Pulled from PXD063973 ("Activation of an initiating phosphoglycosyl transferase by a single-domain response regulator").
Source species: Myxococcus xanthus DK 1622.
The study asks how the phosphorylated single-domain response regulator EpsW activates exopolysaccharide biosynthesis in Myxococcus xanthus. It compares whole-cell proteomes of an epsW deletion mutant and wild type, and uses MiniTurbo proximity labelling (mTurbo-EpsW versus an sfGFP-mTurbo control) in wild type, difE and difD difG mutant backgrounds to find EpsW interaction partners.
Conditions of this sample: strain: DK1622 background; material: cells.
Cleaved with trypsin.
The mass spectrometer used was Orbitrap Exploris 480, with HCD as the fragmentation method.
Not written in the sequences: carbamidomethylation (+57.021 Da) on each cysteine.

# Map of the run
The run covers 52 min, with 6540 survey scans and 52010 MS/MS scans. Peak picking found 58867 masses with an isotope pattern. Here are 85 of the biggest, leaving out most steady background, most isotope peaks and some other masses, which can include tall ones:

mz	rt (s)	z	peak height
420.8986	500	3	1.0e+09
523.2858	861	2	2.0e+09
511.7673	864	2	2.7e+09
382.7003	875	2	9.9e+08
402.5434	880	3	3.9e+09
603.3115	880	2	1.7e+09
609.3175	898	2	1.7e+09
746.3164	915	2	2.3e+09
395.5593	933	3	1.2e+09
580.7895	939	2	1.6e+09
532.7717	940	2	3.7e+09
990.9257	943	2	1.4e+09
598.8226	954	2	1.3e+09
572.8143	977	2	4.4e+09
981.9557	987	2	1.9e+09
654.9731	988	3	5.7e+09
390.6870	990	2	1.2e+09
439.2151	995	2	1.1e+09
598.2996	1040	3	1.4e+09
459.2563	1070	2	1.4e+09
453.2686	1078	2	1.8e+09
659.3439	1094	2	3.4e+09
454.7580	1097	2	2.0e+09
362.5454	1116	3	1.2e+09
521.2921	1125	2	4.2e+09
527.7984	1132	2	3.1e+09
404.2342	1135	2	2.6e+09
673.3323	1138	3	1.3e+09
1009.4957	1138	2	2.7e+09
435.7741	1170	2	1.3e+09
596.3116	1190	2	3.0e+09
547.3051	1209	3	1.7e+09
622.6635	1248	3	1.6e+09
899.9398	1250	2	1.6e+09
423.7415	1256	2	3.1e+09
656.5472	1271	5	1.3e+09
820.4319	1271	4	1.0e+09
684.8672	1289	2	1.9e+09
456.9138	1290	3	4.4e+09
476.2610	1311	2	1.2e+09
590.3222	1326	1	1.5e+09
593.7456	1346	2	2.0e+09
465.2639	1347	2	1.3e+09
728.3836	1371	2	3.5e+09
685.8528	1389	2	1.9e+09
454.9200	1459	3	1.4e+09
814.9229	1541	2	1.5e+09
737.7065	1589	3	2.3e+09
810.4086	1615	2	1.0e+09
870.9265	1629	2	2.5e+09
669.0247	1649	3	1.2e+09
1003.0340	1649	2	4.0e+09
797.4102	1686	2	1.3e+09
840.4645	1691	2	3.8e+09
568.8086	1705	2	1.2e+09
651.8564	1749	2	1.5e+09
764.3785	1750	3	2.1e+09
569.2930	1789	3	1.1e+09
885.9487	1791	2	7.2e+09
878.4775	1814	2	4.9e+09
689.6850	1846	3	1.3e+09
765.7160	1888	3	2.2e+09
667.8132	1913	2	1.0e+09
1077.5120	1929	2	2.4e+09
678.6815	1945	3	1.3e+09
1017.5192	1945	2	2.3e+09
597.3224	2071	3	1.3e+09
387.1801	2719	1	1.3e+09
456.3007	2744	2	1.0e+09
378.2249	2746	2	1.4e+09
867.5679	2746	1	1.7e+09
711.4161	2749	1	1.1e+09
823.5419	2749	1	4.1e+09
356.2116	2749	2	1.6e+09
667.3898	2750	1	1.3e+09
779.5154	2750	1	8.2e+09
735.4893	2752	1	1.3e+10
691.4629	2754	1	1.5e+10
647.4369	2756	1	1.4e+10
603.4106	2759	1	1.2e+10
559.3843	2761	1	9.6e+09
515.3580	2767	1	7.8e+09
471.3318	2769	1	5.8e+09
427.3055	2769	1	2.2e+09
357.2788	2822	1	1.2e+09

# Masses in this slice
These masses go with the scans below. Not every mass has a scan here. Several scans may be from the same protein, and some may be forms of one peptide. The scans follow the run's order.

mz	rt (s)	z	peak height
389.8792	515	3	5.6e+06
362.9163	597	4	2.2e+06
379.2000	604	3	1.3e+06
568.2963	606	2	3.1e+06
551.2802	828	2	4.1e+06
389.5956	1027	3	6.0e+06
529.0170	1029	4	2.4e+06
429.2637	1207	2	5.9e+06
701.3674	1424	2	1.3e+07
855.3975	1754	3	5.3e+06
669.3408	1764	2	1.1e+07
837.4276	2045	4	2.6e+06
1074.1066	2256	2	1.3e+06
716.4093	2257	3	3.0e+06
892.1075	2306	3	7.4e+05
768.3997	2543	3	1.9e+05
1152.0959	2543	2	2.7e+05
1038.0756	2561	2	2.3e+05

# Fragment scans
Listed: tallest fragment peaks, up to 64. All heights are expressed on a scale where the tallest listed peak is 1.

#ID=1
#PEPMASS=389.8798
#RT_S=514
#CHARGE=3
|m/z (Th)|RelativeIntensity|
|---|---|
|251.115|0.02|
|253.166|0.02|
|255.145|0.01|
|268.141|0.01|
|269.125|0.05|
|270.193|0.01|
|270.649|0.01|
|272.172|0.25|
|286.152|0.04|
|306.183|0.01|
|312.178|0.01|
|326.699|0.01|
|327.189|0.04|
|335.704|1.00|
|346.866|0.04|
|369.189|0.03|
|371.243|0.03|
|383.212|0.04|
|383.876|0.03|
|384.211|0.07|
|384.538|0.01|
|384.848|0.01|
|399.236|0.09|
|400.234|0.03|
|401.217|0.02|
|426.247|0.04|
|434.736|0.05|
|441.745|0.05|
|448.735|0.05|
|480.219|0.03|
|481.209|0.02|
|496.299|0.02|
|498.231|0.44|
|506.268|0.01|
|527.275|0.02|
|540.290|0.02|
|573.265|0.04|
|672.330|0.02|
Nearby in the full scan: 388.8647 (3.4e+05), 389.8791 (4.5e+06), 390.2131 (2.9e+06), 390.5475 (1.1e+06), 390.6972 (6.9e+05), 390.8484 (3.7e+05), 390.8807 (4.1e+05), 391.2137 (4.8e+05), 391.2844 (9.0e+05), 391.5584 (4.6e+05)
Peak labels: y5²⁺ (335.704), b4 (498.231), y2 (272.172), int(LRE) (399.236), b6²⁺ (384.211), b2-NH3 (269.125), b7²⁺ (448.735), y7²⁺ (441.745), b2 (286.152), y8³⁺ (346.866), y5-NH3²⁺ (327.189), prec-H2O³⁺ (383.876), int(RPD) (369.189), b4-H2O (480.219), y4-NH3 (540.290), b4-NH3 (481.209), y3 (401.217), int(LR) (270.193), y5-H2O²⁺ (326.699), y4-NH3²⁺ (270.649), y2-NH3 (255.145), b2-H2O (268.141)
Sequences that fit: {"ERPDLREPR": "99%"}

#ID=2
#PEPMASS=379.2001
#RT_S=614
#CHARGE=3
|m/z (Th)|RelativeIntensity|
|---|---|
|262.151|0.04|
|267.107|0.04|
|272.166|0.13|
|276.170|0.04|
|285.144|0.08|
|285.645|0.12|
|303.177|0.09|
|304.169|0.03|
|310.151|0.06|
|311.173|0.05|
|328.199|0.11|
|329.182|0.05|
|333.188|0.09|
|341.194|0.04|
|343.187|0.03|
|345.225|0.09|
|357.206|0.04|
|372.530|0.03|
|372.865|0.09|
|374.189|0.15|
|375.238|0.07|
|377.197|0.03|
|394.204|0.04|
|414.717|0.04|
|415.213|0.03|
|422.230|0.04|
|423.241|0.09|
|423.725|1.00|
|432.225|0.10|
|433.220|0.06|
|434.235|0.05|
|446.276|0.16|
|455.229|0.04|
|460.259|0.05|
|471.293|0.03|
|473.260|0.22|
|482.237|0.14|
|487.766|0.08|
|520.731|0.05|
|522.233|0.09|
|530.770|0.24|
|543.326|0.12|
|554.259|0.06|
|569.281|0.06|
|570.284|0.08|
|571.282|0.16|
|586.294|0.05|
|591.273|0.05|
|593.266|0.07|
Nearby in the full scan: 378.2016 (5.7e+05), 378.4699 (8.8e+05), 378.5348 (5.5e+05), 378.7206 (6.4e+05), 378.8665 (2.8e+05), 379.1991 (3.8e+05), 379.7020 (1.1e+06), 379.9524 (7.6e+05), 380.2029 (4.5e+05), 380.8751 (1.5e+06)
Peak labels: y4 (446.276), y5²⁺ (272.166), y5 (543.326), b5 (522.233), y3 (375.238), b6 (593.266), b3 (310.151), y2 (276.170)
Sequences that fit: {"HATPDAPAVTR": "99%"}
Likely interfering peptide: KQAQDVVREEASR, charge 4, m/z 379.70; its peaks: y2 (262.151), b3 (328.199), y3 (333.188), b5 (571.282), y5 (591.273)

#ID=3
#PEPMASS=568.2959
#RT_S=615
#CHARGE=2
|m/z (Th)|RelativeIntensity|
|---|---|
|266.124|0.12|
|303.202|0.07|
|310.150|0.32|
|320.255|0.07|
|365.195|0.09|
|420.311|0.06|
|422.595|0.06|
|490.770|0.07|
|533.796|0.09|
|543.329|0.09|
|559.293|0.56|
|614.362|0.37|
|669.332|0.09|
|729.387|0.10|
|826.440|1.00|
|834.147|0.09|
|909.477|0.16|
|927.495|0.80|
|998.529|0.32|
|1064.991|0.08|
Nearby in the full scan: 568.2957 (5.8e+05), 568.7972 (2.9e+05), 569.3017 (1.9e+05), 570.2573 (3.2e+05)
Peak labels: y8 (826.440), y9 (927.495), prec-H2O²⁺ (559.293), y6 (614.362), y10 (998.529), b3 (310.150), y9-H2O (909.477), y7 (729.387), y7²⁺ (365.195), y5 (543.329), y10-H2O²⁺ (490.770)
Sequences that fit: {"HATPDAPAVTR": "99%"}

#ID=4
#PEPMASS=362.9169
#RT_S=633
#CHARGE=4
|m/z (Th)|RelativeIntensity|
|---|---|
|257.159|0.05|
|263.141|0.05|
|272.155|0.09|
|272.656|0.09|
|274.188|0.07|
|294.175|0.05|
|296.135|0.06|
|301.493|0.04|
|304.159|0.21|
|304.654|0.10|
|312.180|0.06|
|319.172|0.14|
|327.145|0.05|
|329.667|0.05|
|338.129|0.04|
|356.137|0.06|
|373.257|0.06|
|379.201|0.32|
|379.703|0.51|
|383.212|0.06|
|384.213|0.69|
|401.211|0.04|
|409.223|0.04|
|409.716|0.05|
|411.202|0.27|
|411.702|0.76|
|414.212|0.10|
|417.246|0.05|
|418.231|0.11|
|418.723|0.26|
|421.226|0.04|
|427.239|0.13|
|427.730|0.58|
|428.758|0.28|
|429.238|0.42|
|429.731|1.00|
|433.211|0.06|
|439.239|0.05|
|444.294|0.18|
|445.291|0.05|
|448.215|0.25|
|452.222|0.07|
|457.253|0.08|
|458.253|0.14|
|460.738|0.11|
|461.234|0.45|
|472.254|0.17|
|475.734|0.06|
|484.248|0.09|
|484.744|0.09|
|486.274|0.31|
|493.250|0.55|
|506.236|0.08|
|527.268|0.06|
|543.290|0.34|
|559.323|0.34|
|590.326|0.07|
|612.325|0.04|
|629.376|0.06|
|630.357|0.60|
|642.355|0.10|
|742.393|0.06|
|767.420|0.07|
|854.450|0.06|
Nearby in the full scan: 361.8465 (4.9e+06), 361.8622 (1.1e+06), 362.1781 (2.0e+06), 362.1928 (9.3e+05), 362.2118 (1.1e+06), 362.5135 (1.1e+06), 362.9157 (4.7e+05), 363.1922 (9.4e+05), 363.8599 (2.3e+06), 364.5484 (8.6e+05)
Peak labels: none
Sequences that fit: no peptide assigned
Seems to contain ions of: SRLDAVEGSR, charge 3, m/z 363.86; its peaks: y3 (319.172), y4 (448.215), b4 (472.254), b5 (543.290), b6 (642.355)

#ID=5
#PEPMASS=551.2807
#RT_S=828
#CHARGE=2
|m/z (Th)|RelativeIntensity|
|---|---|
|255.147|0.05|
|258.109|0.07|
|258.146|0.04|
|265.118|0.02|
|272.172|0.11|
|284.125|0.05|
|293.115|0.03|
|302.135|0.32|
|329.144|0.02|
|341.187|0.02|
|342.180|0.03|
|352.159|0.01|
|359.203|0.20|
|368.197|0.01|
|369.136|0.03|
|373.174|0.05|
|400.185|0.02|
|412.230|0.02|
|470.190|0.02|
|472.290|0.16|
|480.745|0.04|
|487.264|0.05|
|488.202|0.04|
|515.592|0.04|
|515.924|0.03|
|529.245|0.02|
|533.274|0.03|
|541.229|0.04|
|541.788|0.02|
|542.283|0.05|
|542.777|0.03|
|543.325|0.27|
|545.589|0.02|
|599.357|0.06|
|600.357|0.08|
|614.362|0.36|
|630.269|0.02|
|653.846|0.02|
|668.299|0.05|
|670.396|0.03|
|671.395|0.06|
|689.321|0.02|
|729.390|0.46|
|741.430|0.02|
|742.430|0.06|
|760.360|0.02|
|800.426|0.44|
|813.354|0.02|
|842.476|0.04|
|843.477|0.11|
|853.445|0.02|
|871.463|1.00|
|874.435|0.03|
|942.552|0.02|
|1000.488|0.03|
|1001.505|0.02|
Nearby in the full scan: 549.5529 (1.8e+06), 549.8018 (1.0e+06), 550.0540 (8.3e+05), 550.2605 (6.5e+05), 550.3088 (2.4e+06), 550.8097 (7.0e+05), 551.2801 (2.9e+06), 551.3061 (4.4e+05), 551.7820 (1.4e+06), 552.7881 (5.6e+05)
Peak labels: y9 (871.463), y7 (729.390), y8 (800.426), y6 (614.362), b3 (302.135), y5 (543.325), y3 (359.203), y4 (472.290), y2 (272.172), int(AAD) (258.109), b3-H2O (284.125), y2-NH3 (255.147), b4 (373.174), b6-H2O (541.229), b5 (488.202), y3-NH3 (342.180), b5-H2O (470.190), y9-H2O (853.445), int(AADA) (329.144), b7 (630.269)
Sequences that fit: {"TEAADAALSPR": "99%"}

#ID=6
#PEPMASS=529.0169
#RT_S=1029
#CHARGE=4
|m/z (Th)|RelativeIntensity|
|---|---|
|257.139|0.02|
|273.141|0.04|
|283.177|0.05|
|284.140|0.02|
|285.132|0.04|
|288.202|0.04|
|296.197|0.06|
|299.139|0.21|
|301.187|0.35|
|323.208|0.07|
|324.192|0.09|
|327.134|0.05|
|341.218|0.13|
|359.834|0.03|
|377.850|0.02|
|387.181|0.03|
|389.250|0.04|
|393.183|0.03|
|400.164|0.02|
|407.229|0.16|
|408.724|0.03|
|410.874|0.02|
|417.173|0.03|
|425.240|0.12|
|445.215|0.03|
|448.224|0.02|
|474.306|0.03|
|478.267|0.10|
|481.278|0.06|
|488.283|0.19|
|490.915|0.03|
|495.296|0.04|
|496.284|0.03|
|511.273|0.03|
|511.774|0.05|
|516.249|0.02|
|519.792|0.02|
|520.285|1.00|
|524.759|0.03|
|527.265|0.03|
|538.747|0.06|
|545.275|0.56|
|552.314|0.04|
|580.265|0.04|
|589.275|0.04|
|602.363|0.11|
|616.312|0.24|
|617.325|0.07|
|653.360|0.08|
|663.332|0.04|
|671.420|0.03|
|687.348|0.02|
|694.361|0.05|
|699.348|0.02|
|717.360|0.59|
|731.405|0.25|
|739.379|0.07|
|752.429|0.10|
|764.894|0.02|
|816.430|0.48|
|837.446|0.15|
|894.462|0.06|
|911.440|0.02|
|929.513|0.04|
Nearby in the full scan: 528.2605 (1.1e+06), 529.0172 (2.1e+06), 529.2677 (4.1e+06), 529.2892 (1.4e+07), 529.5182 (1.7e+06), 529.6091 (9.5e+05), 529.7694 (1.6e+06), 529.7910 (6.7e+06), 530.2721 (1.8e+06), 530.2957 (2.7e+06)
Peak labels: y7 (837.446), b10²⁺ (538.747), y3 (389.250), y2 (288.202), b11²⁺ (589.275), b11-H2O²⁺ (580.265), b2 (285.132), b11³⁺ (393.183), prec-NH3⁴⁺ (524.759), b13³⁺ (445.215), b5-H2O²⁺ (284.140), y14²⁺ (764.894), a2 (257.139), b3 (400.164)
Sequences that fit: {"HFDGKPEGAHTVGYEVTLR": "90%"}
Likely interfering peptide: QLVTAPM(+15.99)PGK, charge 2, m/z 529.29; its peaks: y3 (301.187), b3 (341.218), y4 (448.224), y5 (545.275), y6 (616.312), y7 (717.360), y8 (816.430), y9 (929.513)

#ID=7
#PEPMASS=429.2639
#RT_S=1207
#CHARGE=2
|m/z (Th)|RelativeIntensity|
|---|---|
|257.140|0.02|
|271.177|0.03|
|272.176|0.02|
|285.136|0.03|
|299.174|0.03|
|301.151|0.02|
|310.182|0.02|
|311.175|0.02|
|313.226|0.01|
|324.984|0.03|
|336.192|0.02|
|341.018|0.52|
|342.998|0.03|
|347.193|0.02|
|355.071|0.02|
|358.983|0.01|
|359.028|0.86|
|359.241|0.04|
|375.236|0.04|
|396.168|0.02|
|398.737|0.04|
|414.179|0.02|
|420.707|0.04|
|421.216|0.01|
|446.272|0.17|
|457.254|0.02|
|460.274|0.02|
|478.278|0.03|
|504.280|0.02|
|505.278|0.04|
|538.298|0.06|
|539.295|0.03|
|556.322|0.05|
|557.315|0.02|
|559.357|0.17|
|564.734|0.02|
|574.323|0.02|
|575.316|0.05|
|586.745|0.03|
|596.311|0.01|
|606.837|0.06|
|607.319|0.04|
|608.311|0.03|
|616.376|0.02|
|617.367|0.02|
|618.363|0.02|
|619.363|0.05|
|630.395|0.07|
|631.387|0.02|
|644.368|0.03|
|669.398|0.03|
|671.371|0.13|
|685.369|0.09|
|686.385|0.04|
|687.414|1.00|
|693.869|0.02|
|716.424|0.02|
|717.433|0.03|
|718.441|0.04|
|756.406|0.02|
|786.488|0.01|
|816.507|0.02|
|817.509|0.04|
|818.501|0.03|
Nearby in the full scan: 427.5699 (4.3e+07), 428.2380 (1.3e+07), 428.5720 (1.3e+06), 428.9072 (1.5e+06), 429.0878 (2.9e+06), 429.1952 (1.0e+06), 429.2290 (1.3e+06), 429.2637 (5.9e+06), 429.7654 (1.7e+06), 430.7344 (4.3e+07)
Peak labels: y7 (687.414), y5 (559.357), y4 (446.272), y6 (630.395), y3 (359.241), y5-H2O²⁺ (271.177), b4 (299.174), y7-H2O (669.398), y8 (786.488)
Sequences that fit: {"AVGALSLAR": "99%"}
Likely interfering peptide: HFEVSMVRPNA, charge 3, m/z 429.55; its peaks: b2 (285.136), y3 (301.151), b3 (414.179), y4 (457.254), y5 (556.322)

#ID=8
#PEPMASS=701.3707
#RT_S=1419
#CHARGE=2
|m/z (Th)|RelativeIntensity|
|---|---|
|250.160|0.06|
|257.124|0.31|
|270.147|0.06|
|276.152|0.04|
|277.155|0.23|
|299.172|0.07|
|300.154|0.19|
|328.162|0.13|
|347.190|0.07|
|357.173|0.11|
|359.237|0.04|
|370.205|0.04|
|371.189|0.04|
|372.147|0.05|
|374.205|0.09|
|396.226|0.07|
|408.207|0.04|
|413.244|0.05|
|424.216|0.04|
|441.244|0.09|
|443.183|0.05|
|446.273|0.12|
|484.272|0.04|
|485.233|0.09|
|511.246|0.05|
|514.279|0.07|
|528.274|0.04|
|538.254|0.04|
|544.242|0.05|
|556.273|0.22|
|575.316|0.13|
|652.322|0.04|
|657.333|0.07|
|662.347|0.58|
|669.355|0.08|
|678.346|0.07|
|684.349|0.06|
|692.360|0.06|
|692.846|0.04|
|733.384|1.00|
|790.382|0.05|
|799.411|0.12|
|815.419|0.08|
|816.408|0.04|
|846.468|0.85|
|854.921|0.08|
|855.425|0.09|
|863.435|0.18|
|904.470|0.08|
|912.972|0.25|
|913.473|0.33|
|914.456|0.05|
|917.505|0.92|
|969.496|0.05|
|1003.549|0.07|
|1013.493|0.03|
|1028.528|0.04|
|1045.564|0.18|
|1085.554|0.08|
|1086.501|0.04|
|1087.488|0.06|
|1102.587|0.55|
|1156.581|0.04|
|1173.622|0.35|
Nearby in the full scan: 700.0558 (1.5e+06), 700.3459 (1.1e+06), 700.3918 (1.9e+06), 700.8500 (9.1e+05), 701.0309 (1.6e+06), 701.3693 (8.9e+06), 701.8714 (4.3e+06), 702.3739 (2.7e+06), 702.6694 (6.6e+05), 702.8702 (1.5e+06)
Peak labels: y7 (733.384), y9 (917.505), y8 (846.468), y6 (662.347), y11 (1102.587), y12 (1173.622), int(AGQ) (257.124), b6 (556.273), b3 (300.154), y10 (1045.564), int(AGQA) (328.162), y5 (575.316), y4 (446.273), b4 (357.173), b5 (485.233), b7 (669.355), y11-NH3 (1085.554), y10-H2O²⁺ (514.279), prec-H2O²⁺ (692.360), b7-NH3 (652.322), y3 (359.237), a6 (528.274), y10-NH3 (1028.528), b12 (1156.581)
Sequences that fit: {"DIAGQALASESLAR": "99%"}

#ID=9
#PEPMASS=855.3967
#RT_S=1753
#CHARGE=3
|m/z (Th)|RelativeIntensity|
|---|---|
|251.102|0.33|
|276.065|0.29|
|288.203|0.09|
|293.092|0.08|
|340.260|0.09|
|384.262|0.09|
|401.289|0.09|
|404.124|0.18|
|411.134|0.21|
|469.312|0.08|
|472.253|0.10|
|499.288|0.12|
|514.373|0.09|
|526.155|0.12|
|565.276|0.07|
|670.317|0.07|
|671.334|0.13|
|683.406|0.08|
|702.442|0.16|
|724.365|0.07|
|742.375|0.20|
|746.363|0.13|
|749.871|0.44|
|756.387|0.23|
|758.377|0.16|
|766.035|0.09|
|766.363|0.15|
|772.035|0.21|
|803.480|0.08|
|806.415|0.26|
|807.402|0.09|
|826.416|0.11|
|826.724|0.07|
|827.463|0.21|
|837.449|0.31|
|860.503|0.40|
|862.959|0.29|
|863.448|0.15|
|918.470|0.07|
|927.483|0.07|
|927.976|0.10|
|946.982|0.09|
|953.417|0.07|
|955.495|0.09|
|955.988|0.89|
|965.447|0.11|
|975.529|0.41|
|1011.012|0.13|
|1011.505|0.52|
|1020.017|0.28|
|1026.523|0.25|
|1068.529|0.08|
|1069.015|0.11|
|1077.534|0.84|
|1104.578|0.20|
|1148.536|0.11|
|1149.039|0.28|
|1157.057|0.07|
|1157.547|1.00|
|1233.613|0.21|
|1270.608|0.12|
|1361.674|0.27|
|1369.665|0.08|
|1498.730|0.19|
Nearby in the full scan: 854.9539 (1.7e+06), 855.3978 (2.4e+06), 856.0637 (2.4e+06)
Peak labels: y20²⁺ (1157.547), y17²⁺ (955.988), y19²⁺ (1077.534), y18-NH3²⁺ (1011.505), y13²⁺ (749.871), y9 (975.529), y8 (860.503), b2 (251.102), y15²⁺ (862.959), int(CD) (276.065), y20-NH3²⁺ (1149.039), y18²⁺ (1020.017), y12 (1361.674), y14²⁺ (806.415), y11 (1233.613), y20³⁺ (772.035), b3 (411.134), y10 (1104.578), y13 (1498.730), int(CDQ) (404.124), y6 (702.442), y18-H2O²⁺ (1011.012), b4 (526.155), y20-H2O²⁺ (1148.536), y19-NH3²⁺ (1069.015), y17-H2O²⁺ (946.982), y4 (514.373), y3 (401.289), int(LLL) (340.260), y2 (288.203), y3-NH3 (384.262), y7 (803.480), y19-H2O²⁺ (1068.529), y16²⁺ (927.483), y16-H2O²⁺ (918.470)
Sequences that fit: {"SYCDQGELLHQEEN(+0.98)GTGMLLLR": "99%"}

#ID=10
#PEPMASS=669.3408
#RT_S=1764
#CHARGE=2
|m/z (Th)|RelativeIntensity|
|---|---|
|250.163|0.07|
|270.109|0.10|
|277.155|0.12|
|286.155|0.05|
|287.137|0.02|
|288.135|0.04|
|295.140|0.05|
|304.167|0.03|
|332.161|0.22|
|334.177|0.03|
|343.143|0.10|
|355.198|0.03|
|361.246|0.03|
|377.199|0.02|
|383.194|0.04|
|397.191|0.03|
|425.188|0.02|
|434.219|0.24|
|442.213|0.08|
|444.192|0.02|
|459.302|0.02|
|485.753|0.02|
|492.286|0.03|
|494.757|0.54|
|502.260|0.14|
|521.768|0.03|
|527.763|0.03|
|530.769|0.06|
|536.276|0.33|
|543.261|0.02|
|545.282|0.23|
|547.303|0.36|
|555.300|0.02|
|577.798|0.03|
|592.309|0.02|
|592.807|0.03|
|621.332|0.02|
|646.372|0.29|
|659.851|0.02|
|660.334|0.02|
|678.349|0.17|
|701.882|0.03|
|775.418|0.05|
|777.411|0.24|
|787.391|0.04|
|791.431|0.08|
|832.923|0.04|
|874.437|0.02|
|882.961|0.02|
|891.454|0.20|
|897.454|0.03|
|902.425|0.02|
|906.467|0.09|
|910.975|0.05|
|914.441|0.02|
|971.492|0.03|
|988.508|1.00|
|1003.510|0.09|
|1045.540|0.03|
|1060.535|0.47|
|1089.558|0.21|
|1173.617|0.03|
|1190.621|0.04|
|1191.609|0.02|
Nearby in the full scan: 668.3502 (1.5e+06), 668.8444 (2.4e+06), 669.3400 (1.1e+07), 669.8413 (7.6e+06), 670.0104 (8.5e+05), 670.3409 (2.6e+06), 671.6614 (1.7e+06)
Peak labels: y9 (988.508), y9²⁺ (494.757), y5 (547.303), y10-H2O²⁺ (536.276), y6 (646.372), y7 (777.411), y4 (434.219), y10²⁺ (545.282), b3-H2O (332.161), y10 (1089.558), y8 (891.454), int(PNM) (343.143), int(PNMV) (442.213), int(PNMVL) (555.300), prec-H2O²⁺ (660.334), y3 (377.199), b5-H2O (543.261), int(TPNM) (444.192), y8-NH3 (874.437)
Sequences that fit: {"FTTPNMVLGMAR": "99%"}

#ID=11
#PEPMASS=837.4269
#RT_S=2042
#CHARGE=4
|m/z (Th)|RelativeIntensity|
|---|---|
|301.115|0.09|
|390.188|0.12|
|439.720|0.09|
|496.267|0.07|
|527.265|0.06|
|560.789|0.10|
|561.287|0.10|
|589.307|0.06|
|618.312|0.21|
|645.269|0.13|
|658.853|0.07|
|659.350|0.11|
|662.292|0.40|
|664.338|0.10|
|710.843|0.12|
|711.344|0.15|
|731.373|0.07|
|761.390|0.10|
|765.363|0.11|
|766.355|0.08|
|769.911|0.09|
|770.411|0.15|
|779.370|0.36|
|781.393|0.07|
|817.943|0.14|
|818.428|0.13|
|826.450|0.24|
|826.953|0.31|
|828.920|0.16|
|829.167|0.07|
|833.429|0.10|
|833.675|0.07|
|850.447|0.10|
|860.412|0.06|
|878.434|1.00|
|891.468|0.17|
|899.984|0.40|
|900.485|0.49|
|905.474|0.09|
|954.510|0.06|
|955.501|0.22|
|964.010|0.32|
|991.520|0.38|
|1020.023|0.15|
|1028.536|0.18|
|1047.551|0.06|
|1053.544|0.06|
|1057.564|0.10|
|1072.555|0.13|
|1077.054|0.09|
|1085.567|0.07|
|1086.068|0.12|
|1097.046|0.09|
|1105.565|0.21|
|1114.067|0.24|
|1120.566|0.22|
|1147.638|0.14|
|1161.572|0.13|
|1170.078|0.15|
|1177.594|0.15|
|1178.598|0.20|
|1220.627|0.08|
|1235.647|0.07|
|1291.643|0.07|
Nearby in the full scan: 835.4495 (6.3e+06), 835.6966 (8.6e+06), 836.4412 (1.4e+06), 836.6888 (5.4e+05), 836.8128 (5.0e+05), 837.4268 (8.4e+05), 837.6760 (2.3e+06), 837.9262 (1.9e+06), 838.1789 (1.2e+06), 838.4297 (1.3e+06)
Peak labels: none
Sequences that fit: unassigned

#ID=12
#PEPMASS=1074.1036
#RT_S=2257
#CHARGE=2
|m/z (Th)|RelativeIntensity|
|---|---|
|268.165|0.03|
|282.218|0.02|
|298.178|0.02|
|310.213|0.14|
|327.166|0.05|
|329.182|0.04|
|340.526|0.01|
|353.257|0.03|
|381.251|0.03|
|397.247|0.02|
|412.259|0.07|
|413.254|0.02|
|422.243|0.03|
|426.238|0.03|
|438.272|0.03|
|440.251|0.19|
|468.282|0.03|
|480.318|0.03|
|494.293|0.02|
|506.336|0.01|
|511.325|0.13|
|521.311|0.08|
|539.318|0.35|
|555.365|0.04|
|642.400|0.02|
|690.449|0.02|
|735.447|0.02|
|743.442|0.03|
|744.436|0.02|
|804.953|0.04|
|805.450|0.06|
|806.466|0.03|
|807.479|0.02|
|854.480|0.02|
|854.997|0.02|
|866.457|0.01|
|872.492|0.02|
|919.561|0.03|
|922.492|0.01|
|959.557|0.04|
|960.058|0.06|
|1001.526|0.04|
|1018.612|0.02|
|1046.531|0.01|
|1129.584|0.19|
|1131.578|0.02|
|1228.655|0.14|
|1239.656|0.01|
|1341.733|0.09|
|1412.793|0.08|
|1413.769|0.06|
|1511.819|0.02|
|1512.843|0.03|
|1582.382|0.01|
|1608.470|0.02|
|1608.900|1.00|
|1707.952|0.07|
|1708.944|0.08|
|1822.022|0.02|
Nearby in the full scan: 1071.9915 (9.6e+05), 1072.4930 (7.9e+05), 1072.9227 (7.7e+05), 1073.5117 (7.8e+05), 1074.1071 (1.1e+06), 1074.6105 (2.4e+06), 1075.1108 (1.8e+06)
Peak labels: y16 (1608.900), b6 (539.318), y11 (1129.584), b5 (440.251), y12 (1228.655), int(PIV) (310.213), a6 (511.325), y13 (1341.733), y14 (1412.793), b6-H2O (521.311), y17 13C (1708.944), a5 (412.259), y17 (1707.952), y16²⁺ 13C (805.450), y19²⁺ 13C (960.058), b4 (327.166), y19²⁺ (959.557), y5 (555.365), y16²⁺ (804.953), y9 (1001.526), y7 (743.442), int(APIV) (381.251), b9 (806.466), int(PVA) (268.165), b5-H2O (422.243), int(PVAIV) (480.318), b10 (919.561), y8 (872.492), y17²⁺ (854.480), y6 (642.400), y15 (1511.819), b8 (735.447), b11 (1018.612), int(SPL) (298.178), int(PIVPV) (506.336)
Sequences that fit: {"TGAPIVPVAIVGAEETSPLLGR": "99%"}

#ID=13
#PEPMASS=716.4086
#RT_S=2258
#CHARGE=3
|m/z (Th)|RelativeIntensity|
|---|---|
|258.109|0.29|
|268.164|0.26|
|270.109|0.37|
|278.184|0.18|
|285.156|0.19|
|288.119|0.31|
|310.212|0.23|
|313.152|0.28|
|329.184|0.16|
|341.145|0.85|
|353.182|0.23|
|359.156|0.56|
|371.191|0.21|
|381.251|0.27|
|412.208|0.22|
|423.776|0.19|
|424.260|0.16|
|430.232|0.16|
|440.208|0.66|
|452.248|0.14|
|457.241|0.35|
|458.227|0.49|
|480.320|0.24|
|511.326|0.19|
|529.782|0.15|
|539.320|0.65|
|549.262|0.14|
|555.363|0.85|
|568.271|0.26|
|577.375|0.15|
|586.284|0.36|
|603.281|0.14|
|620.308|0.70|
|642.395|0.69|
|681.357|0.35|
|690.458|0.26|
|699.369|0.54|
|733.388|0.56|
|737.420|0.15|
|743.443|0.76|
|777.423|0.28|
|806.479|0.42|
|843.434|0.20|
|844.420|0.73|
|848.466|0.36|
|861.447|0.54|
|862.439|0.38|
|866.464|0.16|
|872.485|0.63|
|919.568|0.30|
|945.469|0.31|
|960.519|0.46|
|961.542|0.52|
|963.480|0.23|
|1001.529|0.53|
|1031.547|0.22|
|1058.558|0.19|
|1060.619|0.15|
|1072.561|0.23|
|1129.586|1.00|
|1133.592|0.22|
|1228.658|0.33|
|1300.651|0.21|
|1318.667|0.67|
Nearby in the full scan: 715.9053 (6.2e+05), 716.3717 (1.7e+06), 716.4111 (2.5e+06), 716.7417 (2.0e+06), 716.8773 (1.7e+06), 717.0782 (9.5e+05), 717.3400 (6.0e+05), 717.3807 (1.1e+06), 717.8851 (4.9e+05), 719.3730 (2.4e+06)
The same neutral mass as scan 12, at another charge and at about the same time. Shared peaks include that scan's b10, y5, y6, y7, y8, y9, y11 and y12.
Peak labels: y11 (1129.586), y5 (555.363), y7 (743.443), y6 (642.395), b6 (539.320), y8 (872.485), y9 (1001.529), b9 (806.479), y12 (1228.658), b10 (919.568), int(APIV) (381.251), int(PVA) (268.164), int(PVAIV) (480.320), y10 (1072.561), int(PIV) (310.212), a6 (511.326), y5²⁺ (278.184), int(PIVPVA) (577.375)
Sequences that fit: {"TGAPIVPVAIVGAEETSPLLGR": "90%"}
Likely interfering peptide: EQLVLAGLDAFVR, charge 2, m/z 715.91; its peaks: b2 (258.109), b3 (371.191), y7 (777.423), y8 (848.466), y9 (961.542), y10 (1060.619)

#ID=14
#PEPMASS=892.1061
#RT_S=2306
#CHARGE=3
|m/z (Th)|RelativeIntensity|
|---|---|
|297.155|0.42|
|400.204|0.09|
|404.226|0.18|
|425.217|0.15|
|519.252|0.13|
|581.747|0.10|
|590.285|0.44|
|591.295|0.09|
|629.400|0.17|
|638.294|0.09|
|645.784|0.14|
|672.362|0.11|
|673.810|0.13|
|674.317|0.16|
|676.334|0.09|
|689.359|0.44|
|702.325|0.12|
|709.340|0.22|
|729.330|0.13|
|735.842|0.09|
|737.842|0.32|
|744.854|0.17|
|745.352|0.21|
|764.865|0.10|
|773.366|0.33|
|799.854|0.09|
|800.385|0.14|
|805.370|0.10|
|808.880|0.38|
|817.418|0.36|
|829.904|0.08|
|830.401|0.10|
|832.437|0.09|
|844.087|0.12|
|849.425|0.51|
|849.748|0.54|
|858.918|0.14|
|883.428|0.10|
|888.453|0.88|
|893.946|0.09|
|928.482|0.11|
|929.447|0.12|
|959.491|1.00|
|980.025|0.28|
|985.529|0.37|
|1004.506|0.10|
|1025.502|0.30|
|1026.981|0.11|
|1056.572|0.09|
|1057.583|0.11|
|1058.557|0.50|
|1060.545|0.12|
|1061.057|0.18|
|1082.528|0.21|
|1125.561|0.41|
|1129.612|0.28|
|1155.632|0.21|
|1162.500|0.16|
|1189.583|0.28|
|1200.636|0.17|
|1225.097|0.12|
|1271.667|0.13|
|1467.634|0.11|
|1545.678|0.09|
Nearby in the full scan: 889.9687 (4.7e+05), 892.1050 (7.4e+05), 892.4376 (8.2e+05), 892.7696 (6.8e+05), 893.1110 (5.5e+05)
Peak labels: y10 (959.491), y9 (888.453), y25³⁺ (849.425), y11 (1058.557), y7 (689.359), y6 (590.285), b4 (297.155), y22²⁺ (1125.561), y8 (817.418), y20²⁺ (1025.502), y23²⁺ (1189.583), y12 (1129.612), y4 (404.226), y13 (1200.636), b5 (425.217), y8-NH3 (800.385), y5 (519.252), y14 (1271.667), y24²⁺ (1225.097), y8-H2O²⁺ (400.204), y17²⁺ (832.437)
Sequences that fit: {"GAPAQSLEQEQELAAAVAAQVADSAAR plus a sodium ion in place of a proton (+21.982 Da), site not determined": "90%"}

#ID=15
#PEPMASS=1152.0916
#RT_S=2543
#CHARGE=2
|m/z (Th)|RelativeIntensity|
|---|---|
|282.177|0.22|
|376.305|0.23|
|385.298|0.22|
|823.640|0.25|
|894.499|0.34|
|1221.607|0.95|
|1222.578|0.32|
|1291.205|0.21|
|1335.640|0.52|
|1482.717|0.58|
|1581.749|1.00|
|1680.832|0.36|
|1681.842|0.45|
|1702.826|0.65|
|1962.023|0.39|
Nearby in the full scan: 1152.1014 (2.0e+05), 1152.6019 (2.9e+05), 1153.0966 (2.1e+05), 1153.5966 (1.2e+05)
Peak labels: y14 (1581.749), y11 (1221.607), y13 (1482.717), y12 (1335.640), y15 13C (1681.842), y18 (1962.023), y15 (1680.832), y8 (894.499)
Sequences that fit: {"VNQPALVVFNPDDGVMTALFR": "90%"}

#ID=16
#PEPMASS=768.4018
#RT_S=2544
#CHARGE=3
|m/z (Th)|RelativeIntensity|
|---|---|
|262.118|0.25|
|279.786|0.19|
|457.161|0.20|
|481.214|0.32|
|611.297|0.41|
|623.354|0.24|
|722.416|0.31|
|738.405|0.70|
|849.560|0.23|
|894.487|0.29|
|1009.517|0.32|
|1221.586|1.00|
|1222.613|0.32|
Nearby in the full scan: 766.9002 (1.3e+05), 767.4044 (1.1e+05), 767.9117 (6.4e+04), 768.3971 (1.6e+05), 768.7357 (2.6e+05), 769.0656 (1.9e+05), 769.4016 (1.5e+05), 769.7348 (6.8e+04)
Peak labels: y11 (1221.586), y6 (738.405), y11²⁺ (611.297), y9 (1009.517), b7 (722.416), y8 (894.487), int(FN) (262.118), b6 (623.354)
Sequences that fit: {"VNQPALVVFNPDDGVMTALFR": "90%"}

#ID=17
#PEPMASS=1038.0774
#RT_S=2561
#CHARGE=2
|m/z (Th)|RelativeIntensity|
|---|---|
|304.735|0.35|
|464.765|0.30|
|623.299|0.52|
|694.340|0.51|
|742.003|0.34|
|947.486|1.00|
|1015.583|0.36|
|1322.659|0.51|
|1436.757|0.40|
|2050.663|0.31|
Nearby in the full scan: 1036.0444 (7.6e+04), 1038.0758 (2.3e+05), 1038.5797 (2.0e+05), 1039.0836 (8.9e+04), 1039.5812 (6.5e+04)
Peak labels: y9 (947.486), y5 (623.299), y6 (694.340), y12 (1322.659), b9 (1015.583)
Sequences that fit: {"LVLTNVIDFLPGVAPYESK": "90%"}

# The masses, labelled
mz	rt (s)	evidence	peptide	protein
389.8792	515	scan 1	ERPDLREPR	Acyltransferase (Q1D566)
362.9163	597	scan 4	no label	-
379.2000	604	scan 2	HATPDAPAVTR	Acyltransferase (Q1D566)
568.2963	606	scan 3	HATPDAPAVTR	Acyltransferase (Q1D566)
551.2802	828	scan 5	TEAADAALSPR	Acyltransferase (Q1D566)
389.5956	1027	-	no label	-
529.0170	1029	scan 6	HFDGKPEGAHTVGYEVTLR	DUF2378 family protein (Q1DEJ7)
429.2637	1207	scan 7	AVGALSLAR	Acyltransferase (Q1D566)
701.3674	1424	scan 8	DIAGQALASESLAR	Acyltransferase (Q1D566)
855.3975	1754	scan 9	SYCDQGELLHQEEN(+0.98)GTGMLLLR	DUF2378 family protein (Q1DEJ7)
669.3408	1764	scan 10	FTTPNMVLGMAR	DUF2378 family protein (Q1DEJ7)
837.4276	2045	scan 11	no label	-
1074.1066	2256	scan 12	TGAPIVPVAIVGAEETSPLLGR	Acyltransferase (Q1D566)
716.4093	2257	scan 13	TGAPIVPVAIVGAEETSPLLGR	Acyltransferase (Q1D566)
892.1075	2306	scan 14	GAPAQSLEQEQELAAAVAAQVADSAAR plus a sodium ion in place of a proton (+21.982 Da), site not determined	Acyltransferase (Q1D566)
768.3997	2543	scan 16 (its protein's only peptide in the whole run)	VNQPALVVFNPDDGVMTALFR	Tetratricopeptide repeat protein (Q1D835) (rests on one peptide)
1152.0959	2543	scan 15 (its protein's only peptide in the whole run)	VNQPALVVFNPDDGVMTALFR	Tetratricopeptide repeat protein (Q1D835) (rests on one peptide)
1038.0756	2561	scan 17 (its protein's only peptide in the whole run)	LVLTNVIDFLPGVAPYESK	Aha1 domain protein (Q1D8H6) (rests on one peptide)

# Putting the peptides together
- Scans 1, 2, 3, 5, 7, 8, 12, 13 and 14: 7 peptides of Acyltransferase (MXAN_4028, Q1D566). These scans cover residues 27-37, 156-182, 192-202, 282-304, 392-400 and 475-496 of its 573 residues.
- Scans 6, 9 and 10: 3 peptides of DUF2378 family protein (MXAN_0658, Q1DEJ7). These scans cover residues 73-91, 103-114 and 119-140 of its 189 residues.